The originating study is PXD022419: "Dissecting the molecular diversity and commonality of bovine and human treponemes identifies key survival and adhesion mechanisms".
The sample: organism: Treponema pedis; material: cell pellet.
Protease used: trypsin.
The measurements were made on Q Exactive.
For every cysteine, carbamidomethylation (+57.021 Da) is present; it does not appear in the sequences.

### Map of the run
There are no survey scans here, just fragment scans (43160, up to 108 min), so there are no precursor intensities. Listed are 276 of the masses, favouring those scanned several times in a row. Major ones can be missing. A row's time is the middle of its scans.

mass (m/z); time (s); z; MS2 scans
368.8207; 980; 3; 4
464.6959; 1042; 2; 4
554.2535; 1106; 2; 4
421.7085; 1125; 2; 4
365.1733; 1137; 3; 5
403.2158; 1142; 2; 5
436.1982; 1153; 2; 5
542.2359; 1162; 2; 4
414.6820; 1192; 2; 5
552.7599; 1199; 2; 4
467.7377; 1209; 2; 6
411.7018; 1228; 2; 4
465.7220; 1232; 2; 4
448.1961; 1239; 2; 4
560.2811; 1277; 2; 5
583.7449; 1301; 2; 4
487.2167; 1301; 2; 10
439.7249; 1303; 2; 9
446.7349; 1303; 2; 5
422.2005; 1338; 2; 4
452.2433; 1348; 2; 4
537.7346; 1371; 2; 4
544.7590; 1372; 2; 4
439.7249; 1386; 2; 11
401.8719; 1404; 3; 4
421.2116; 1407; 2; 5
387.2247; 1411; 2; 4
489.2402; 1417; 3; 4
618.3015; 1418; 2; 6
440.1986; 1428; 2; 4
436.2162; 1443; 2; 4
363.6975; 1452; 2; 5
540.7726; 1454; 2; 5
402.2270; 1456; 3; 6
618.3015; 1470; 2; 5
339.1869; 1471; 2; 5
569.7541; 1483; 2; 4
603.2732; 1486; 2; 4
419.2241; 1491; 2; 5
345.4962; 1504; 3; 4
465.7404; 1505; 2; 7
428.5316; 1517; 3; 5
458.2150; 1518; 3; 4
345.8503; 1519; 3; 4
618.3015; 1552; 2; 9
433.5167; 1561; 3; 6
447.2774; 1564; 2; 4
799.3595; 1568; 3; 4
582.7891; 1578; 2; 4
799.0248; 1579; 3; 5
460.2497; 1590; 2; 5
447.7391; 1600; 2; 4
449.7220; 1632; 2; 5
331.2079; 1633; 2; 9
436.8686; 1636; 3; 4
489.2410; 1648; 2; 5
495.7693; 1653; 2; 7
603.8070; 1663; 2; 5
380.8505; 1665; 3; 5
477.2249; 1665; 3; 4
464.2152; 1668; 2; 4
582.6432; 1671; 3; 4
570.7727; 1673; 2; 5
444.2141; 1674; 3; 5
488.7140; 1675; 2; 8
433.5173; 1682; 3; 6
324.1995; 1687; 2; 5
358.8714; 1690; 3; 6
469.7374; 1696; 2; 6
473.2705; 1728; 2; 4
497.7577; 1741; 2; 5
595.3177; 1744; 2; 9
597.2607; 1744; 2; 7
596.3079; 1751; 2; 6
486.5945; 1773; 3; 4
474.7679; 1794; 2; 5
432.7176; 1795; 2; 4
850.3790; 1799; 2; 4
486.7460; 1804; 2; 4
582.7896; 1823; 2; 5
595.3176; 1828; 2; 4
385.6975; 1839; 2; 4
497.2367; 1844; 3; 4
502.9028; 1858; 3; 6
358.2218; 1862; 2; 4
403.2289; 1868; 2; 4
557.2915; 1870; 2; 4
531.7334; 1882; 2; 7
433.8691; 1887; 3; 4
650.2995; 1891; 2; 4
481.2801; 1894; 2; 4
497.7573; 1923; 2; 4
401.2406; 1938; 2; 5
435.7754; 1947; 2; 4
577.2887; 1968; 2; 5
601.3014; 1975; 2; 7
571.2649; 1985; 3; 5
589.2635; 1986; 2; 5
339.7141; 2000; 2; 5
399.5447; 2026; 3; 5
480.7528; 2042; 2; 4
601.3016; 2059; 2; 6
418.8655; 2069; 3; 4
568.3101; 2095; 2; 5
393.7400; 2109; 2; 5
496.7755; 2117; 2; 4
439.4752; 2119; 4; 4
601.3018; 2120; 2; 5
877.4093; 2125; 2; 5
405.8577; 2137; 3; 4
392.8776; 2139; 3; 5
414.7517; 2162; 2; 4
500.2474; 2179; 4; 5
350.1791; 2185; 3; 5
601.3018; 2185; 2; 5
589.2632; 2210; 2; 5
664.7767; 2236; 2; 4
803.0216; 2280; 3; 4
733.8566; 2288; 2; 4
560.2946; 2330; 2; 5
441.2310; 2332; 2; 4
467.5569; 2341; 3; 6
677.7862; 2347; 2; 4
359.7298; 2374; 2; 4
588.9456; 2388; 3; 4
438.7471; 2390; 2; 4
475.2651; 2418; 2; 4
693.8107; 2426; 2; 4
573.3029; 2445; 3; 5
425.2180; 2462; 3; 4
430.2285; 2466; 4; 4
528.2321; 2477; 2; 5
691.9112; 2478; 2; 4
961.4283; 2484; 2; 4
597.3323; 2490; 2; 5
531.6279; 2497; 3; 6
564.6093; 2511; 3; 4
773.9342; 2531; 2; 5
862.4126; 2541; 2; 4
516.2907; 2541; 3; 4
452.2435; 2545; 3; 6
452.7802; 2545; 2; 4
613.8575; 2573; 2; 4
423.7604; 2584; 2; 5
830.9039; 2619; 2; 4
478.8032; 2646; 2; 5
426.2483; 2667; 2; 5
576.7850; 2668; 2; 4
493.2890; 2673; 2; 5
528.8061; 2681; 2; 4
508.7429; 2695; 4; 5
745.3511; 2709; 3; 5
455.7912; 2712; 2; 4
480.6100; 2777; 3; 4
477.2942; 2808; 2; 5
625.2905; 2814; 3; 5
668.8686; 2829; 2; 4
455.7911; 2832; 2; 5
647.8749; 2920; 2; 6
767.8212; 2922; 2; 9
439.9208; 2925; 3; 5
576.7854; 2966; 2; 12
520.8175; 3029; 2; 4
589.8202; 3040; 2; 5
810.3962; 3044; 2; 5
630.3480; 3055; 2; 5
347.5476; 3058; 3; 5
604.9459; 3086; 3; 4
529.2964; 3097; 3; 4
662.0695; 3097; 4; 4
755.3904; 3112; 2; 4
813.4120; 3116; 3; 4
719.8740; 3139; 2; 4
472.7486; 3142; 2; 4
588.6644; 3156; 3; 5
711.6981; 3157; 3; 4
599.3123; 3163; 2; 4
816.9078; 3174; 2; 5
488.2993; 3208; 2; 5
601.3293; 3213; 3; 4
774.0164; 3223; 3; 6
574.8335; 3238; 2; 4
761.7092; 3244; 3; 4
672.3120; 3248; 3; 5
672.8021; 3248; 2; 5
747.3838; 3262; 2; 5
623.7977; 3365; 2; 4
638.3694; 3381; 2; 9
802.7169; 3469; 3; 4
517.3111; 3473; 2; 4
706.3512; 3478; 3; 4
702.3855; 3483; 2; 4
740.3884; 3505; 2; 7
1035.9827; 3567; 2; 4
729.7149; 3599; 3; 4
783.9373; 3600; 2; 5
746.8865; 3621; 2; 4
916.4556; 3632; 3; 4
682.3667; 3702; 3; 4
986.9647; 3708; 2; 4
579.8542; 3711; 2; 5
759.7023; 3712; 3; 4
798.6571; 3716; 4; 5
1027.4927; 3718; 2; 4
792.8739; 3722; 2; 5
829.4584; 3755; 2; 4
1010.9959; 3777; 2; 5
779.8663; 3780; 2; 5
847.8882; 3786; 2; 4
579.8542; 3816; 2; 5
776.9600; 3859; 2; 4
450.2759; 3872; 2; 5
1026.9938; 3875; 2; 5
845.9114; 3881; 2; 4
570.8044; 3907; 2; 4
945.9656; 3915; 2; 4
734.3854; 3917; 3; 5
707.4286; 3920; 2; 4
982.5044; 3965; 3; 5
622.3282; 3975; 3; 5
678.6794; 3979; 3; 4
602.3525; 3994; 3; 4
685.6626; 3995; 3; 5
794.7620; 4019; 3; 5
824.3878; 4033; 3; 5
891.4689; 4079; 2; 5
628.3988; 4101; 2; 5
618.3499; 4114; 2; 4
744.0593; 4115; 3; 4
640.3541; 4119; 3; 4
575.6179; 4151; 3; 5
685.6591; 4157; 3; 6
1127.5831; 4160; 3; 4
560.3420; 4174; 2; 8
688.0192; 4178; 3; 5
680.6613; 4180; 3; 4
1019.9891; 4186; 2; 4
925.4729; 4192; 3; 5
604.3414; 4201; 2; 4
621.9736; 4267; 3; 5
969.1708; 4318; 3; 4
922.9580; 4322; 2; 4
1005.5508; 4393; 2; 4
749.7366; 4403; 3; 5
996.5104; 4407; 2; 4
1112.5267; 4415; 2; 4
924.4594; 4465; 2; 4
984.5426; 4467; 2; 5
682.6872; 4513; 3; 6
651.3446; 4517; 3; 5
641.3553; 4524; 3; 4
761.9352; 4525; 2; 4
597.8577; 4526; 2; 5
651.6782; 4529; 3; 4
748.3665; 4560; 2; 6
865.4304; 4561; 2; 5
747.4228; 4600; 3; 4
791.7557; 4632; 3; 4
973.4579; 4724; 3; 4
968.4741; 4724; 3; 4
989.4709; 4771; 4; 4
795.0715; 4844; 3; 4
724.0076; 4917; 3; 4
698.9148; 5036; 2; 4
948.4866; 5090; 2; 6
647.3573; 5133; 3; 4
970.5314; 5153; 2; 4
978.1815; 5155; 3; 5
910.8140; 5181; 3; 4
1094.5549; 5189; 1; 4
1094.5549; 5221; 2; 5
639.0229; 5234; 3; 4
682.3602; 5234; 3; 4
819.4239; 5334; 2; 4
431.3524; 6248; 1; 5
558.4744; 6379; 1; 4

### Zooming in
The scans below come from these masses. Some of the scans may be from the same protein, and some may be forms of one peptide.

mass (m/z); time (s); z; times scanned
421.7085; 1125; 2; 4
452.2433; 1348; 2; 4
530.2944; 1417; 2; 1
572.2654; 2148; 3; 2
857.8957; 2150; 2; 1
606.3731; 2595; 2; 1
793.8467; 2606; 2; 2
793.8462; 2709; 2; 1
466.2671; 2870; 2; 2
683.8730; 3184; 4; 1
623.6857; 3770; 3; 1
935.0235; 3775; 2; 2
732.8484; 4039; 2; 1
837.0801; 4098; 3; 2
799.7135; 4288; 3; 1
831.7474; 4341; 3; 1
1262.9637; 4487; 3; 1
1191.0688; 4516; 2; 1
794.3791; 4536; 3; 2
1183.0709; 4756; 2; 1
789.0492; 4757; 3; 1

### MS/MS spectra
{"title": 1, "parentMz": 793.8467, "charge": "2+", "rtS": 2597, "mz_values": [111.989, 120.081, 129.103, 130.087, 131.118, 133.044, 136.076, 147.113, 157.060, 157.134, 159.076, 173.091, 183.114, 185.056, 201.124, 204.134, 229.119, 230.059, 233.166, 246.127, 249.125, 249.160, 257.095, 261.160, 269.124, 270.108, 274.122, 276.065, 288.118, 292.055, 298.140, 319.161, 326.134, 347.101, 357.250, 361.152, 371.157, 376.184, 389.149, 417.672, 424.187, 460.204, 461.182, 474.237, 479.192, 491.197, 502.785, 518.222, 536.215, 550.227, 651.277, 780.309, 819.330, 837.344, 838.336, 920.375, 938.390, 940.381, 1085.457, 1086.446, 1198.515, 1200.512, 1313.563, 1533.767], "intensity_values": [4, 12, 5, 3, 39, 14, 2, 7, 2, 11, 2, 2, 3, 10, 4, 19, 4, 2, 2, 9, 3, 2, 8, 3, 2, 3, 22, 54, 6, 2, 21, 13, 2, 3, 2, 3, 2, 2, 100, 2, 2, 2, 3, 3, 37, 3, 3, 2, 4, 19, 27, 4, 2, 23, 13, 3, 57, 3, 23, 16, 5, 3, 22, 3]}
ID: LCDLFTGETACDGK
Match confidence: 99%
Source protein: (R)-2-hydroxyglutaryl-CoA dehydratase subunit beta (TPE_0431, S5ZK33, Treponema pedis)
Fragment annotation:
mz,ion
120.081,immonium F
129.103,y1-H2O
130.087,y1-NH3
133.044,immonium C(cam)
147.113,y1
159.076,internal-TG
173.091,internal-TA
201.124,internal-DL-CO
204.134,y2
229.119,internal-DL
233.166,internal-LF-CO
246.127,a2
249.125,internal-FT
261.160,internal-LF
270.108,internal-TGE-H2O
274.122,b2
276.065,internal-CD
288.118,internal-TGE
319.161,y3
347.101,internal-ACD
361.152,a3
376.184,internal-DLF
389.149,b3
461.182,y4-H2O
479.192,y4
536.215,internal-CDLF
550.227,y5
651.277,y6
819.330,y8-H2O
837.344,y8
920.375,y9-H2O
938.390,y9
1085.457,y10
1313.563,y12

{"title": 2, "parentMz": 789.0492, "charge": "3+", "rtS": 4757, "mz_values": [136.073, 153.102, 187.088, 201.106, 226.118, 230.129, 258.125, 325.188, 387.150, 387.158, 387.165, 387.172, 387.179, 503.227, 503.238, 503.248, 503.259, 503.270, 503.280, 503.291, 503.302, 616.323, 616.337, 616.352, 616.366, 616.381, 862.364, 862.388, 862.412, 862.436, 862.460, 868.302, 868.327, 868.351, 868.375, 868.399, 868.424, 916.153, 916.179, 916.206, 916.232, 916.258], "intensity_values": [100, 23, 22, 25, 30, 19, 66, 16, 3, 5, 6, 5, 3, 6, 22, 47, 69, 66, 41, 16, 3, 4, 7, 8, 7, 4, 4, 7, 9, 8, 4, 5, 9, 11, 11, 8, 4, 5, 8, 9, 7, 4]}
ID: AWEILAEDAPMYIMDIPQMK
Match confidence: 90%
Source protein: (R)-2-hydroxyglutaryl-CoA dehydratase subunit beta (TPE_0431, S5ZK33, Treponema pedis)
Fragment annotation:
mz,ion
136.073,immonium Y
230.129,a2
258.125,b2
387.150,internal-AEDA
387.165,b3
503.270,y4
616.352,y5
862.412,y7
868.399,y15-NH3++

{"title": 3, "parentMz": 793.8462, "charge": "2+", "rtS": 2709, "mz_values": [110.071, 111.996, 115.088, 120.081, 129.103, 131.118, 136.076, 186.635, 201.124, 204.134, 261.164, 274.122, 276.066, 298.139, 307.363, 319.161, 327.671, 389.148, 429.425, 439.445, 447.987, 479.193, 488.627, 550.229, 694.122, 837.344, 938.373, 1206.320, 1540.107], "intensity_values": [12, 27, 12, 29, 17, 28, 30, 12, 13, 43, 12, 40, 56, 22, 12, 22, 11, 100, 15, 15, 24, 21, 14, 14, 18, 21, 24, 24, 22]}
Same precursor as scan 1, but 2 min later. Shared peaks include scan 1's b2, b3, y2, y3, y4, y5 and y8.
ID: LCDLFTGETACDGK
Match confidence: 99%
Source protein: (R)-2-hydroxyglutaryl-CoA dehydratase subunit beta (TPE_0431, S5ZK33, Treponema pedis)
Fragment annotation:
mz,ion
120.081,immonium F
129.103,y1-H2O
204.134,y2
274.122,b2
276.066,internal-CD
319.161,y3
389.148,b3
479.193,y4
550.229,y5
837.344,y8

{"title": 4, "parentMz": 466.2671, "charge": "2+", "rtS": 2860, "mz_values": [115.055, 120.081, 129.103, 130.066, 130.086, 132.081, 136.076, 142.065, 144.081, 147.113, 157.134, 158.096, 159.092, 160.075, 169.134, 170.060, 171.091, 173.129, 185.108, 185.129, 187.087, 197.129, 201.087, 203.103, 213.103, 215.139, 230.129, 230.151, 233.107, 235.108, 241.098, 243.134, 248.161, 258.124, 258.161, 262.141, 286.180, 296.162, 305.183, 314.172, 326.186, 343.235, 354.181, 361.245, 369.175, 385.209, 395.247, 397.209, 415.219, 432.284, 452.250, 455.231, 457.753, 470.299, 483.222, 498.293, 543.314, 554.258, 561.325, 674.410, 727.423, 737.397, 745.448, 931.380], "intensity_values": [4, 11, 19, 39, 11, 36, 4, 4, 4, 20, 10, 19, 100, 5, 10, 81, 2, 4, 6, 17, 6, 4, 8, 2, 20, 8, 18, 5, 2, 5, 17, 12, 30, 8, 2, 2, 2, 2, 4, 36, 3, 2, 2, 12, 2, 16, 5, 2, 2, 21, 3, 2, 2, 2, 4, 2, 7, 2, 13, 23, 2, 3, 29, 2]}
ID: WALEALTK
Match confidence: 99%
Source protein: Betaine reductase complex component B subunitgamma (TPE_0061, S6A7R8, Treponema pedis)
Fragment annotation:
mz,ion
129.103,y1-H2O
130.086,y1-NH3
147.113,y1
159.092,immonium W
230.129,a2
230.151,y2-H2O
248.161,y2
258.124,b2
296.162,internal-ALE-H2O
314.172,internal-ALE
343.235,y3-H2O
361.245,y3
385.209,internal-ALEA
415.219,internal-EALT
432.284,y4
457.753,parent-NH3++
543.314,y5-H2O
561.325,y5
674.410,y6
745.448,y7

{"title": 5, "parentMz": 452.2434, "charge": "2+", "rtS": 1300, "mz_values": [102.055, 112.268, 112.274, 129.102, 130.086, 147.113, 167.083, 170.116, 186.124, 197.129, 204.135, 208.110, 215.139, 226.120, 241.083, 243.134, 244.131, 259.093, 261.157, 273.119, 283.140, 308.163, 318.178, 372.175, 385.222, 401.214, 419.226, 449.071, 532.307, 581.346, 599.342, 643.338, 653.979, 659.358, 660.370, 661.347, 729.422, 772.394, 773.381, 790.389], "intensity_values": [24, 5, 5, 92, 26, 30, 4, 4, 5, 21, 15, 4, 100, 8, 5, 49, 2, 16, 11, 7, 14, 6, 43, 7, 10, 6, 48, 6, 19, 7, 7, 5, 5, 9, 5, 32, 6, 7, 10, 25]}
ID: IEELTGNK
Match confidence: 99%
Source protein: (R)-2-hydroxyglutaryl-CoA dehydratase subunit beta (TPE_0431, S5ZK33, Treponema pedis)
Fragment annotation:
mz,ion
102.055,immonium E
129.102,y1-H2O
130.086,y1-NH3
147.113,y1
215.139,a2
241.083,internal-EE-H2O
243.134,b2
244.131,y2-NH3
259.093,internal-EE
261.157,y2
273.119,internal-TGN
318.178,y3
372.175,b3
401.214,y4-H2O
419.226,y4
532.307,y5
643.338,b6
661.347,y6
772.394,y7-H2O
773.381,y7-NH3
790.389,y7

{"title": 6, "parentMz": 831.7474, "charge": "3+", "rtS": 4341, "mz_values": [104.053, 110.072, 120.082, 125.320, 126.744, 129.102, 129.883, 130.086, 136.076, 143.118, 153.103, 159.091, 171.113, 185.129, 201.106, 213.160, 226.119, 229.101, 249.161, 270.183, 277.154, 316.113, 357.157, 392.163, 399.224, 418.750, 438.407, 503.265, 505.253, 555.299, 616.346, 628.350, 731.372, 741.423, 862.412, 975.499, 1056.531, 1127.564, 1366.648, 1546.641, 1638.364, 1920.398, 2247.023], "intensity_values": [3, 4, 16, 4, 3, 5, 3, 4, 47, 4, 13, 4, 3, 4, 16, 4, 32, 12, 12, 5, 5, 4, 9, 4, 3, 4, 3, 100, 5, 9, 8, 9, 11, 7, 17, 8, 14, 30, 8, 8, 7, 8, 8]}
Against scan 2, this peptide measures about 128.09 Da heavier. The peaks in common include that scan's y4, y5 and y7.
ID: KAWEILAEDAPMYIMDIPQMK
Match confidence: 90%
Source protein: (R)-2-hydroxyglutaryl-CoA dehydratase subunit beta (TPE_0431, S5ZK33, Treponema pedis)
Fragment annotation:
mz,ion
104.053,immonium M
129.102,y1-H2O
130.086,y1-NH3
136.076,immonium Y
159.091,immonium W
185.129,internal-LA
201.106,internal-PM-CO
226.119,internal-PQ
229.101,internal-PM
249.161,internal-YI-CO
277.154,internal-YI
316.113,internal-AED
357.157,internal-PQM
392.163,internal-PMY
503.265,y4
616.346,y5
628.350,b5
731.372,y6
741.423,b6
862.412,y7
975.499,y8
1056.531,b9
1127.564,b10
1366.648,y11

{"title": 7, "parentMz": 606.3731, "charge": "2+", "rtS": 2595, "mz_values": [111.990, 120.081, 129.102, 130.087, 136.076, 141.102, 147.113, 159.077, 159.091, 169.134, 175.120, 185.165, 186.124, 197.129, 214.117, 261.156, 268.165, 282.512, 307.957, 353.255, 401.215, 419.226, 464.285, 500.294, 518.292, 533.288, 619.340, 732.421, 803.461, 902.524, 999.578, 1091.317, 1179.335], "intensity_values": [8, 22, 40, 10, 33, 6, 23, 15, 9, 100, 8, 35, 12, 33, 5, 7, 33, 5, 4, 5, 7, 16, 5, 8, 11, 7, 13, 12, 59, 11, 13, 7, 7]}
ID: LVPVALTVGTNK
Match confidence: 99%
Source protein: Betaine reductase complex component B subunitgamma (TPE_0061, S6A7R8, Treponema pedis)
Fragment annotation:
mz,ion
129.102,y1-H2O
130.087,y1-NH3
147.113,y1
185.165,a2
261.156,y2
268.165,internal-PVA
401.215,y4-H2O
419.226,y4
500.294,y10++
518.292,y5
619.340,y6
732.421,y7
803.461,y8
902.524,y9
999.578,y10

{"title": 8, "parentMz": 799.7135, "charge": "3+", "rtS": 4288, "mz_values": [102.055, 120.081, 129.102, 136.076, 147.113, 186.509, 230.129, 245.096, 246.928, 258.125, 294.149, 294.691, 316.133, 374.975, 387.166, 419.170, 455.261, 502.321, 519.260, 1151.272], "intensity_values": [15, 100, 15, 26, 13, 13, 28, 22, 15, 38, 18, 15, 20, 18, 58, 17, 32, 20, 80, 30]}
ID: AWEILAEDAPMYIM[+15.9949]DIPQM[+15.9949]K
Match confidence: 65%
Alternative assignments: AWEILAEDAPM[+15.9949]YIMDIPQM[+15.9949]K (confidence 25%)
These differ only in where the modification sits.
Source protein: (R)-2-hydroxyglutaryl-CoA dehydratase subunit beta (TPE_0431, S5ZK33, Treponema pedis)
Fragment annotation for the first candidate:
mz,ion
102.055,immonium E
129.102,y1-H2O
136.076,immonium Y
147.113,y1
230.129,a2
258.125,b2
294.149,y2
387.166,b3
455.261,y4-CH4SO
519.260,y4

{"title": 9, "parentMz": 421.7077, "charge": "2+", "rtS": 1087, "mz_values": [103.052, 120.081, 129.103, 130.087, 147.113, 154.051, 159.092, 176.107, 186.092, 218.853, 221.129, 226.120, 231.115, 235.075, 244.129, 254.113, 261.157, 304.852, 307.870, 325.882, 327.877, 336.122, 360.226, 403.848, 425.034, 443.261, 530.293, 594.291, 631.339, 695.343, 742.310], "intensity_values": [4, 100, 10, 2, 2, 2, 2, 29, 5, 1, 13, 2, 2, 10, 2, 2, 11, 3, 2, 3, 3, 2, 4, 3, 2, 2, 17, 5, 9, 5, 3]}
ID: FTSM[+15.9949]VNK
Match confidence: 99%
Source protein: (R)-2-hydroxyglutaryl-CoA dehydratase subunit beta (TPE_0431, S5ZK33, Treponema pedis)
Fragment annotation:
mz,ion
120.081,immonium F
129.103,y1-H2O
130.087,y1-NH3
147.113,y1
221.129,a2
231.115,b2-H2O
235.075,internal-SM[+15.9949]
244.129,y2-NH3
261.157,y2
336.122,internal-TSM[+15.9949]
360.226,y3
443.261,y4-CH4SO
530.293,y5-CH4SO
594.291,y5
631.339,y6-CH4SO
695.343,y6

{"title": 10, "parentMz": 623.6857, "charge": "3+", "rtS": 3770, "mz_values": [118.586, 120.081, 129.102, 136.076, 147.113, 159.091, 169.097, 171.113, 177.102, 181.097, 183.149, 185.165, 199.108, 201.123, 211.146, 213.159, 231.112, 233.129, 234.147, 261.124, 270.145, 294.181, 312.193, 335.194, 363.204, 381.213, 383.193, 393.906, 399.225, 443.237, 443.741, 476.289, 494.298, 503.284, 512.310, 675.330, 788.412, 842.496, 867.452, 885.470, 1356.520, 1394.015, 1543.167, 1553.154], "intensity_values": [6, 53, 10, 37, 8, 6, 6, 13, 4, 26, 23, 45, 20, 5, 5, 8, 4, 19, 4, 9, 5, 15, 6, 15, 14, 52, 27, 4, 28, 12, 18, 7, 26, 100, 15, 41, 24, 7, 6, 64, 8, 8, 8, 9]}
ID: IVPTISIPYPLGDPATSK
Match confidence: 90%
Source protein: Betaine reductase complex component B subunitgamma (TPE_0061, S6A7R8, Treponema pedis)
Fragment annotation:
mz,ion
129.102,y1-H2O
136.076,immonium Y
147.113,y1
169.097,internal-PA
171.113,internal-LG
181.097,internal-PT-H2O
183.149,internal-IP-CO
185.165,a2
199.108,internal-PT
201.123,internal-IS
211.146,internal-IP
213.159,b2
233.129,internal-PY-CO
234.147,y2
261.124,internal-PY
270.145,internal-PAT
294.181,internal-PTI-H2O
312.193,internal-PTI
335.194,y3
383.193,internal-PLGD
399.225,internal-PTIS
443.237,y9++
503.284,y5
512.310,internal-PTISI
675.330,y7
788.412,y8
867.452,y9-H2O
885.470,y9

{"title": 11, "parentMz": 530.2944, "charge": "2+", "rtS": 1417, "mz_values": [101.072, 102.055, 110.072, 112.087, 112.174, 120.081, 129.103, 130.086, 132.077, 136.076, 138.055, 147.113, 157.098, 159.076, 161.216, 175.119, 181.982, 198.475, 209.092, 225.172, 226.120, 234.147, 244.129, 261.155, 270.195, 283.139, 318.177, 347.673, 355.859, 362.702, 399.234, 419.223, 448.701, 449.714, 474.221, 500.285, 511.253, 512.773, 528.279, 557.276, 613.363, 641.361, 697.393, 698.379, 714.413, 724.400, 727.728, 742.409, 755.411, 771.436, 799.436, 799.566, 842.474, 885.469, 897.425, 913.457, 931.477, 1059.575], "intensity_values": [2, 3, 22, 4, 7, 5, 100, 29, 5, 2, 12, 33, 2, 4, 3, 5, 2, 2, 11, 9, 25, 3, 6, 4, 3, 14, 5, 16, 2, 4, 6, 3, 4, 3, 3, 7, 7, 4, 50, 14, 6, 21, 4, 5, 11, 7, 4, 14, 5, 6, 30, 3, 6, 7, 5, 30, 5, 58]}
Relative to scan 5, this peptide measures about 156.10 Da heavier. The peaks in common include that scan's y1, y2, y3 and y4. Shifted by that mass: scan 5's b2 to 399.234 (b3 here), b3 to 528.279 (b4 here), b6 to 799.436 (b7 here).
ID: RIEELTGNK
Match confidence: 99%
Source protein: (R)-2-hydroxyglutaryl-CoA dehydratase subunit beta (TPE_0431, S5ZK33, Treponema pedis)
Fragment annotation:
mz,ion
102.055,immonium E
112.087,immonium R-NH3
129.103,y1-H2O
130.086,y1-NH3
147.113,y1
244.129,y2-NH3
261.155,y2
270.195,b2
318.177,y3
362.702,b6-H2O++
399.234,b3
419.223,y4
500.285,a4
511.253,b4-NH3
528.279,b4
613.363,a5
641.361,b5
714.413,a6
724.400,b6-H2O
742.409,b6
771.436,a7
799.436,b7
885.469,y8-H2O
1059.575,parent

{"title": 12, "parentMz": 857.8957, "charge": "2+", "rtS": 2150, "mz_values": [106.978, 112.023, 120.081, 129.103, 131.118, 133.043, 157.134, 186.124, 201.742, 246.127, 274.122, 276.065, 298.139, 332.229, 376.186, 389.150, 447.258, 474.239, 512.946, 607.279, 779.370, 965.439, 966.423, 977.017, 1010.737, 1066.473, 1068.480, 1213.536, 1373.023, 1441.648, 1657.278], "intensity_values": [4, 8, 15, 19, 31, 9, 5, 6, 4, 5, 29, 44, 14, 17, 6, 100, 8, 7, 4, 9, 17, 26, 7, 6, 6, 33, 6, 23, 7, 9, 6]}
Compared with scan 1, the neutral mass is about 128.10 Da heavier. Shared peaks include scan 1's b2 and b3. Moved by the same mass: scan 1's y2 to 332.229 (y3 here), y3 to 447.258 (y4 here), y4 to 607.279 (y5 here), y6 to 779.370 (y7 here), y8 to 965.439 (y9 here).
ID: LCDLFTGETACDGKK
Match confidence: 99%
Source protein: (R)-2-hydroxyglutaryl-CoA dehydratase subunit beta (TPE_0431, S5ZK33, Treponema pedis)
Fragment annotation:
mz,ion
120.081,immonium F
129.103,y1-H2O
133.043,immonium C(cam)
186.124,internal-GK
246.127,a2
274.122,b2
276.065,internal-CD
332.229,y3
376.186,internal-DLF
389.150,b3
447.258,y4
607.279,y5
779.370,y7
965.439,y9
1066.473,y10
1213.536,y11
1441.648,y13

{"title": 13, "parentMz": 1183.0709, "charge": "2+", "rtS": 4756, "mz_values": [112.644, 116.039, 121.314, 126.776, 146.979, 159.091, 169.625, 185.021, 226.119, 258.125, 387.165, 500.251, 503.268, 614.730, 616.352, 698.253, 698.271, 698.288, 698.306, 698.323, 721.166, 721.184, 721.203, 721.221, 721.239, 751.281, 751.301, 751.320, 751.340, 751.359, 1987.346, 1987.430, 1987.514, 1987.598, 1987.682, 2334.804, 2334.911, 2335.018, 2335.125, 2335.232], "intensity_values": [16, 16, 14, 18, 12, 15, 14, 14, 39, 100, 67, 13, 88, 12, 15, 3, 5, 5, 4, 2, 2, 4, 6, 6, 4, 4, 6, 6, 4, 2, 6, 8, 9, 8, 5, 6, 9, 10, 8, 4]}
Same neutral mass as scan 2, in a different charge state and at about the same time. Shared peaks include that scan's b2, b3, y4 and y5.
ID: AWEILAEDAPMYIMDIPQMK
Match confidence: 90%
Source protein: (R)-2-hydroxyglutaryl-CoA dehydratase subunit beta (TPE_0431, S5ZK33, Treponema pedis)
Fragment annotation:
mz,ion
159.091,immonium W
226.119,internal-PQ
258.125,b2
387.165,b3
500.251,b4
503.268,y4
616.352,y5
751.320,internal-PMYIMD

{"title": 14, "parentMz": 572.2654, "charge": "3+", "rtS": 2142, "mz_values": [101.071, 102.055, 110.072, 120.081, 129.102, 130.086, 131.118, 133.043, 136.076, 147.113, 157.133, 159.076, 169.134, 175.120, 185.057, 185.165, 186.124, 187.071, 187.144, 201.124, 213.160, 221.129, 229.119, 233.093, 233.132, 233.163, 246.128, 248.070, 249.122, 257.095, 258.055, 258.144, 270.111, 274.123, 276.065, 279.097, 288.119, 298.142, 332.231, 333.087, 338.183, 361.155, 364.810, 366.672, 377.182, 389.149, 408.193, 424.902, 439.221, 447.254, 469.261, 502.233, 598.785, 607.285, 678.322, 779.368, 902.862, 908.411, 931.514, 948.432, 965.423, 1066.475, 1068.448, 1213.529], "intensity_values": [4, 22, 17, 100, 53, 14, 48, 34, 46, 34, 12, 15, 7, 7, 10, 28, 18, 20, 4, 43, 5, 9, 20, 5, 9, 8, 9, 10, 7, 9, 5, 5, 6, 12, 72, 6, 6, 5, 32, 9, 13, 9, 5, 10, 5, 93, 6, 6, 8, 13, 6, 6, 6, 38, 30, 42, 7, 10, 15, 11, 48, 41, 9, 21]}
Same neutral mass as scan 12, in a different charge state and at about the same time. Recurring here: scan 12's b3, y3, y4, y5, y7, y9, y10 and y11.
ID: LCDLFTGETACDGKK
Match confidence: 99%
Source protein: (R)-2-hydroxyglutaryl-CoA dehydratase subunit beta (TPE_0431, S5ZK33, Treponema pedis)
Fragment annotation:
mz,ion
102.055,immonium E
120.081,immonium F
129.102,y1-H2O
130.086,y1-NH3
133.043,immonium C(cam)
147.113,y1
159.076,internal-TG
186.124,internal-GK
187.071,internal-GE
201.124,internal-DL-CO
221.129,internal-FT-CO
229.119,internal-DL
246.128,a2
248.070,internal-CD-CO
249.122,internal-FT
274.123,b2
276.065,internal-CD
288.119,internal-TGE
332.231,y3
333.087,internal-CDG
361.155,a3
389.149,b3
447.254,y4
502.233,b4
607.285,y5
678.322,y6
779.368,y7
908.411,y8
965.423,y9
1066.475,y10
1213.529,y11

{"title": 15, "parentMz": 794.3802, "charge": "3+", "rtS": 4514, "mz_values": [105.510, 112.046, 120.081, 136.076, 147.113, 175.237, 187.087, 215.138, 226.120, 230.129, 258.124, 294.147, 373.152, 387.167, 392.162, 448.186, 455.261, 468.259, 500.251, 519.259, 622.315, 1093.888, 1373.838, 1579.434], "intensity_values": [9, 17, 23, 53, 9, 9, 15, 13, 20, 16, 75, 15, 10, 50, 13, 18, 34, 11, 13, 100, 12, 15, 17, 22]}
Against scan 13, this peptide measures about 15.99 Da heavier. Recurring here: scan 13's b2, b3 and b4. Shifted by that mass: that scan's y4 to 519.259.
ID: AWEILAEDAPMYIMDIPQM[+15.9949]K
Match confidence: 90%
Source protein: (R)-2-hydroxyglutaryl-CoA dehydratase subunit beta (TPE_0431, S5ZK33, Treponema pedis)
Fragment annotation:
mz,ion
136.076,immonium Y
147.113,y1
226.120,internal-PQ
230.129,a2
258.124,b2
294.147,y2
373.152,internal-PQM[+15.9949]
387.167,b3
392.162,internal-PMY
455.261,y4-CH4SO
500.251,b4
519.259,y4

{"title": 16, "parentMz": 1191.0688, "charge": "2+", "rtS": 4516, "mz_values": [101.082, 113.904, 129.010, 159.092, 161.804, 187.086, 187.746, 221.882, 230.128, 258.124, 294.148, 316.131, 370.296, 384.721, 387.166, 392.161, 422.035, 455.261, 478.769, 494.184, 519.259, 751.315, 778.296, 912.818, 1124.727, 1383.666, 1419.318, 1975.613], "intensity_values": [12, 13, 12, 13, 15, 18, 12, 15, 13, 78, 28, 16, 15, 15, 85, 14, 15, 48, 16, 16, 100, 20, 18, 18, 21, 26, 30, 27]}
The same neutral mass as scan 15, in a different charge state and at about the same time. Shared peaks include scan 15's b2, b3, y2 and y4.
ID: AWEILAEDAPMYIMDIPQM[+15.9949]K
Match confidence: 60%
Source protein: (R)-2-hydroxyglutaryl-CoA dehydratase subunit beta (TPE_0431, S5ZK33, Treponema pedis), if the peptide is right
Fragment annotation:
mz,ion
159.092,immonium W
230.128,a2
258.124,b2
294.148,y2
316.131,internal-WE
387.166,b3
392.161,internal-PMY
455.261,y4-CH4SO
519.259,y4
751.315,internal-PMYIMD

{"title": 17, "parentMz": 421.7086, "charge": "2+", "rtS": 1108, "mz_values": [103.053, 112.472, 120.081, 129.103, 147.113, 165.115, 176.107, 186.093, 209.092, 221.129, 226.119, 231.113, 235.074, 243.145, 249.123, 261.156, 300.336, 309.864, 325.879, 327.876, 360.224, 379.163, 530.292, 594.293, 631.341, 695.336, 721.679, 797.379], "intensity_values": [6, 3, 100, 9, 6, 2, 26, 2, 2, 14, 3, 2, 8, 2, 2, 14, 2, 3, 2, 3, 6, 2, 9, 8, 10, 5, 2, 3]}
The same precursor as scan 9 and at about the same time. Shared peaks include scan 9's y1, y2, y3, y5 and y6.
ID: FTSM[+15.9949]VNK
Match confidence: 99%
Source protein: (R)-2-hydroxyglutaryl-CoA dehydratase subunit beta (TPE_0431, S5ZK33, Treponema pedis)
Fragment annotation:
mz,ion
120.081,immonium F
129.103,y1-H2O
147.113,y1
221.129,a2
231.113,b2-H2O
235.074,internal-SM[+15.9949]
243.145,y2-H2O
249.123,b2
261.156,y2
360.224,y3
530.292,y5-CH4SO
594.293,y5
631.341,y6-CH4SO
695.336,y6

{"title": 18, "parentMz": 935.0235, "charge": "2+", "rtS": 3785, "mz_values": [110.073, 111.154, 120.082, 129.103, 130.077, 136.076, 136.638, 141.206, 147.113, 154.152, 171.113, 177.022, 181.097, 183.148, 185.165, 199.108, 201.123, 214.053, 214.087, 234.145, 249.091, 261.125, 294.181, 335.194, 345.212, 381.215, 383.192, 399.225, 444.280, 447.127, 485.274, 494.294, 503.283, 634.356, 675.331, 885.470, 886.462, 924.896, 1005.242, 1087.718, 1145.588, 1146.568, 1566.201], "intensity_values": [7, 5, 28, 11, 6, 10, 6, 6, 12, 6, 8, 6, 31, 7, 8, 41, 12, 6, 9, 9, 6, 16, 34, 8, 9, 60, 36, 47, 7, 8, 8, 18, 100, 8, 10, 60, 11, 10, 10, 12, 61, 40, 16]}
Same neutral mass as scan 10, at another charge and at about the same time. The peaks in common include that scan's y1, y2, y3, y5, y7 and y9.
ID: IVPTISIPYPLGDPATSK
Match confidence: 90%
Source protein: Betaine reductase complex component B subunitgamma (TPE_0061, S6A7R8, Treponema pedis)
Fragment annotation:
mz,ion
129.103,y1-H2O
136.076,immonium Y
147.113,y1
185.165,a2
234.145,y2
335.194,y3
383.192,internal-PLGD
399.225,internal-PTIS
485.274,y5-H2O
503.283,y5
675.331,y7
885.470,y9
1145.588,y11

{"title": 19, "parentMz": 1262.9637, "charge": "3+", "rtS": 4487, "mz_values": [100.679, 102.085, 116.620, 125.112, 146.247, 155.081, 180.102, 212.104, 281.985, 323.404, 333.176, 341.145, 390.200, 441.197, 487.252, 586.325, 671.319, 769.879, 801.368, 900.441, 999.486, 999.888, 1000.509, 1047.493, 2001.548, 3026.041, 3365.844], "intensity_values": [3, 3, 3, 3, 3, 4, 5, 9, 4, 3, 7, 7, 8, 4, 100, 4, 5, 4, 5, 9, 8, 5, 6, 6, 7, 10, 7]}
ID: VVGSFCIHVPDEVVVAGGAIATGLCSGSQFWVPGGEK
Match confidence: 60%
Source protein: (R)-2-hydroxyglutaryl-CoA dehydratase subunit beta (TPE_0431, S5ZK33, Treponema pedis), if the peptide is right
Fragment annotation:
mz,ion
155.081,internal-PG
212.104,internal-PGG
333.176,y3
341.145,internal-PGGE
390.200,y4
441.197,internal-VPDE
487.252,y5
586.325,y6
769.879,b14++
900.441,b8

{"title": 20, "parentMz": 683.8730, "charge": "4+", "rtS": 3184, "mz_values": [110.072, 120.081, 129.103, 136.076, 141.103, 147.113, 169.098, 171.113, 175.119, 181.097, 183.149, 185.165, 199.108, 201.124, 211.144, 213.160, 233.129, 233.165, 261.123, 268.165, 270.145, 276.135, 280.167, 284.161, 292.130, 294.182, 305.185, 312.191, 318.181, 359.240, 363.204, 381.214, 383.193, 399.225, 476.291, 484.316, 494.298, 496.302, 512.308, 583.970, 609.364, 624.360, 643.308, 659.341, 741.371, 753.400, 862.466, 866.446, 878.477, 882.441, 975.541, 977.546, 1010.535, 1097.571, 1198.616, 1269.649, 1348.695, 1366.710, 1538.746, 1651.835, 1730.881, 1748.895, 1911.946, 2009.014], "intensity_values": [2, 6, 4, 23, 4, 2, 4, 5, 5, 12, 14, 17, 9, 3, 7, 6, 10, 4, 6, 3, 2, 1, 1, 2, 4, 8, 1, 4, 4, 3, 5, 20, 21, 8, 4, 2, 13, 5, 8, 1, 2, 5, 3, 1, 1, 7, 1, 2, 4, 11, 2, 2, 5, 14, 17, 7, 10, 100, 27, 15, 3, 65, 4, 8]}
Compared with scan 10, the neutral mass is about 863.43 Da heavier. Shared peaks include that scan's b2. Shifted by that mass: scan 10's y1 to 1010.535 (y8 here), y2 to 1097.571 (y9 here), y3 to 1198.616 (y10 here), y5 to 1366.710 (y12 here), y7 to 1538.746 (y14 here).
ID: IVPTISIPYPLGDPATSKEEQHALR
Match confidence: 99%
Source protein: Betaine reductase complex component B subunitgamma (TPE_0061, S6A7R8, Treponema pedis)
Fragment annotation:
mz,ion
110.072,immonium H
136.076,immonium Y
141.103,internal-PA-CO
169.098,internal-PA
171.113,internal-LG
175.119,y1
181.097,internal-PT-H2O
183.149,internal-IP-CO
185.165,a2
199.108,internal-PT
201.124,internal-IS
211.144,internal-IP
213.160,b2
233.129,internal-PY-CO
261.123,internal-PY
268.165,internal-PLG
270.145,internal-PAT
294.182,internal-PTI-H2O
312.191,internal-PTI
359.240,y3
383.193,internal-PLGD
399.225,internal-PTIS
496.302,y4
512.308,internal-PTISI
609.364,internal-PTISIP
624.360,y5
643.308,internal-PYPLGD
741.371,y13++
753.400,y6
866.446,y16-NH3++
882.441,y7
1010.535,y8
1097.571,y9
1198.616,y10
1269.649,y11
1348.695,y12-H2O
1366.710,y12
1538.746,y14
1651.835,y15
1730.881,y16-H2O
1748.895,y16
1911.946,y17
2009.014,y18

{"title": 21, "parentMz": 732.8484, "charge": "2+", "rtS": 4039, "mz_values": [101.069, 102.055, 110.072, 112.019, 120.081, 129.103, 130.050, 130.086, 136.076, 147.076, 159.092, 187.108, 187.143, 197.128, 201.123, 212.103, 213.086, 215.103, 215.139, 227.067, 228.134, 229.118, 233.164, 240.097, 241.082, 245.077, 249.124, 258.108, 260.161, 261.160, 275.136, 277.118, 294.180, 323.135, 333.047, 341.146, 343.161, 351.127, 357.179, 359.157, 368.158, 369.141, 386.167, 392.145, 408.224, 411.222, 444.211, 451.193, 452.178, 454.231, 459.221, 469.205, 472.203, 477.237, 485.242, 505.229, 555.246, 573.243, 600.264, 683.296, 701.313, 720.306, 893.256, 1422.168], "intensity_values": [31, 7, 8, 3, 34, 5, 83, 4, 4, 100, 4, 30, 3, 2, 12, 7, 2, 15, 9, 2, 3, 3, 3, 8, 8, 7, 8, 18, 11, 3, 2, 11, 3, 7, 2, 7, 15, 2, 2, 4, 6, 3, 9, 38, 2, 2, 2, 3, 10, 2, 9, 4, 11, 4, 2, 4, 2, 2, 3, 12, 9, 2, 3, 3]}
ID: DVQEQTIFEDIQ
Match confidence: 99%
Source protein: Betaine reductase complex component B subunitgamma (TPE_0061, S6A7R8, Treponema pedis)
Fragment annotation:
mz,ion
102.055,immonium E
120.081,immonium F
130.050,y1-NH3
147.076,y1
187.108,a2
187.143,internal-TI-CO
197.128,internal-TI-H2O
201.123,internal-DI-CO
215.103,b2
215.139,internal-TI
227.067,internal-ED-H2O
228.134,internal-VQ
229.118,internal-DI
233.164,internal-IF-CO
240.097,internal-QE-H2O
245.077,internal-ED
249.124,internal-FE-CO
258.108,internal-QE
260.161,y2
261.160,internal-IF
277.118,internal-FE
341.146,internal-EQT-H2O
343.161,b3
357.179,y3-H2O
359.157,internal-EQT
368.158,internal-QEQ-H2O
386.167,internal-QEQ
392.145,internal-FED
444.211,a4
472.203,b4
505.229,internal-IFED
600.264,b5
683.296,b6-H2O
701.313,b6

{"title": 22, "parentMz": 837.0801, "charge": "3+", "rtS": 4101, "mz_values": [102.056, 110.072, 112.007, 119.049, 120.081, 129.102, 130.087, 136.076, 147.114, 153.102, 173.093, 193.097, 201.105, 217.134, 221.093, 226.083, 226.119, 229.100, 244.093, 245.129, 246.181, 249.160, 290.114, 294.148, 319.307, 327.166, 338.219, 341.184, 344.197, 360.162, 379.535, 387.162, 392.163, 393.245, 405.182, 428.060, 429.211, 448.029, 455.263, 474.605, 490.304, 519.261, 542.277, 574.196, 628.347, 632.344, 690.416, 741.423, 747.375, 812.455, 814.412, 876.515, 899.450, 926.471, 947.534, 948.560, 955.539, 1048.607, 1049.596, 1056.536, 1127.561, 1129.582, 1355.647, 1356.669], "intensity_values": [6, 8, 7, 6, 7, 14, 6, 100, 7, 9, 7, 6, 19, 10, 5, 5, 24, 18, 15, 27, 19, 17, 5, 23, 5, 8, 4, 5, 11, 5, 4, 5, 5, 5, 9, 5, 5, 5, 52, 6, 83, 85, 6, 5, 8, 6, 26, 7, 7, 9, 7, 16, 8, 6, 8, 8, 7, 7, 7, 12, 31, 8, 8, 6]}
Against scan 6, this peptide measures about 16.00 Da heavier. The peaks in common include that scan's b5, b6, b9 and b10. Shifted by that mass: that scan's y4 to 519.261, y5 to 632.344, y6 to 747.375.
ID: KAWEILAEDAPMYIMDIPQM[+15.9949]K
Match confidence: 99%
Source protein: (R)-2-hydroxyglutaryl-CoA dehydratase subunit beta (TPE_0431, S5ZK33, Treponema pedis)
Fragment annotation:
mz,ion
102.056,immonium E
129.102,y1-H2O
130.087,y1-NH3
136.076,immonium Y
147.114,y1
294.148,y2
360.162,internal-IMD
392.163,internal-PMY
405.182,y3-NH3
429.211,internal-WEI
455.263,y4-CH4SO
519.261,y4
628.347,b5
632.344,y5
741.423,b6
747.375,y6
812.455,b7
814.412,y7-CH4SO
1056.536,b9
1127.561,b10
1355.647,b12
Probably mixed in: YGSALISHGFLNEATASVSLPFVK (3+, m/z 836.78): b2 221.093, y2 246.181, y4 490.304, y6 690.416, y8 876.515, y10 1048.607

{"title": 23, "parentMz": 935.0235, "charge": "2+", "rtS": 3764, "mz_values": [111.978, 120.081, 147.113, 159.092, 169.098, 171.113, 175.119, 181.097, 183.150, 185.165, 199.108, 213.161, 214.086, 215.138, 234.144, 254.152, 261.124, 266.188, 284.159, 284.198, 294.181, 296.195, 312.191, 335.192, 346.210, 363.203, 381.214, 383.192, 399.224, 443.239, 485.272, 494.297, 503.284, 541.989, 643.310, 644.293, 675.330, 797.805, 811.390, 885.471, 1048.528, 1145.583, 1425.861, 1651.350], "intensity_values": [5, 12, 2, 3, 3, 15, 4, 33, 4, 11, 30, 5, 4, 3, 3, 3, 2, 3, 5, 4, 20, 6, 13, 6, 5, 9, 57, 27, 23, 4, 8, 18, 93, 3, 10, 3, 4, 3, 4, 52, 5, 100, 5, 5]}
Same precursor as scan 18 and at about the same time. Shared peaks include that scan's y1, y2, y3, y5, y7, y9 and y11.
ID: IVPTISIPYPLGDPATSK
Match confidence: 98%
Source protein: Betaine reductase complex component B subunitgamma (TPE_0061, S6A7R8, Treponema pedis)
Fragment annotation:
mz,ion
147.113,y1
169.098,internal-PA
171.113,internal-LG
181.097,internal-PT-H2O
185.165,a2
199.108,internal-PT
213.161,b2
215.138,internal-TI
234.144,y2
261.124,internal-PY
294.181,internal-PTI-H2O
312.191,internal-PTI
335.192,y3
383.192,internal-PLGD
399.224,internal-PTIS
443.239,y9++
485.272,y5-H2O
503.284,y5
643.310,internal-PYPLGD
675.330,y7
885.471,y9
1048.528,y10
1145.583,y11

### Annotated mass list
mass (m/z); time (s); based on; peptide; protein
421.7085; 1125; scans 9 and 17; FTSM[+15.9949]VNK; (R)-2-hydroxyglutaryl-CoA dehydratase subunit beta (S5ZK33)
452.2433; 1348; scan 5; IEELTGNK; (R)-2-hydroxyglutaryl-CoA dehydratase subunit beta (S5ZK33)
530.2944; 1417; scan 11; RIEELTGNK; (R)-2-hydroxyglutaryl-CoA dehydratase subunit beta (S5ZK33)
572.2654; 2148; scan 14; LCDLFTGETACDGKK; (R)-2-hydroxyglutaryl-CoA dehydratase subunit beta (S5ZK33)
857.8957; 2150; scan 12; LCDLFTGETACDGKK; (R)-2-hydroxyglutaryl-CoA dehydratase subunit beta (S5ZK33)
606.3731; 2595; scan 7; LVPVALTVGTNK; Betaine reductase complex component B subunitgamma (S6A7R8)
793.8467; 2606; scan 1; LCDLFTGETACDGK; (R)-2-hydroxyglutaryl-CoA dehydratase subunit beta (S5ZK33)
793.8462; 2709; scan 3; LCDLFTGETACDGK; (R)-2-hydroxyglutaryl-CoA dehydratase subunit beta (S5ZK33)
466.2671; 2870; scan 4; WALEALTK; Betaine reductase complex component B subunitgamma (S6A7R8)
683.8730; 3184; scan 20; IVPTISIPYPLGDPATSKEEQHALR; Betaine reductase complex component B subunitgamma (S6A7R8)
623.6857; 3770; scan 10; IVPTISIPYPLGDPATSK; Betaine reductase complex component B subunitgamma (S6A7R8)
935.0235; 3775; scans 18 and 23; IVPTISIPYPLGDPATSK; Betaine reductase complex component B subunitgamma (S6A7R8)
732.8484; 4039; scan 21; DVQEQTIFEDIQ; Betaine reductase complex component B subunitgamma (S6A7R8)
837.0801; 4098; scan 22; KAWEILAEDAPMYIMDIPQM[+15.9949]K; (R)-2-hydroxyglutaryl-CoA dehydratase subunit beta (S5ZK33)
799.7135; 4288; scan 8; AWEILAEDAPMYIM[+15.9949]DIPQM[+15.9949]K (site uncertain); (R)-2-hydroxyglutaryl-CoA dehydratase subunit beta (S5ZK33)
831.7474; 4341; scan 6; KAWEILAEDAPMYIMDIPQMK; (R)-2-hydroxyglutaryl-CoA dehydratase subunit beta (S5ZK33)
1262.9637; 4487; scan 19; VVGSFCIHVPDEVVVAGGAIATGLCSGSQFWVPGGEK (uncertain); (R)-2-hydroxyglutaryl-CoA dehydratase subunit beta (S5ZK33), if the peptide is right
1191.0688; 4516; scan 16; AWEILAEDAPMYIMDIPQM[+15.9949]K (uncertain); (R)-2-hydroxyglutaryl-CoA dehydratase subunit beta (S5ZK33), if the peptide is right
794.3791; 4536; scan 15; AWEILAEDAPMYIMDIPQM[+15.9949]K; (R)-2-hydroxyglutaryl-CoA dehydratase subunit beta (S5ZK33)
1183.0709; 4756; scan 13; AWEILAEDAPMYIMDIPQMK; (R)-2-hydroxyglutaryl-CoA dehydratase subunit beta (S5ZK33)
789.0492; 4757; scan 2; AWEILAEDAPMYIMDIPQMK; (R)-2-hydroxyglutaryl-CoA dehydratase subunit beta (S5ZK33)

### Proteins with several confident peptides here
- Scans 1, 2, 3, 5, 6, 8, 9, 11, 12, 13, 14, 15, 17 and 22: 7 peptides of (R)-2-hydroxyglutaryl-CoA dehydratase subunit beta (TPE_0431, S5ZK33, Treponema pedis). These scans cover residues 128-163, 181-189 and 243-249 of its 418 residues. Scans 16 and 19 may belong here too.
- Scans 4, 7, 10, 18, 20, 21 and 23: 5 peptides of Betaine reductase complex component B subunitgamma (TPE_0061, S6A7R8, Treponema pedis). These scans cover residues 4-40 and 46-65 of its 65 residues.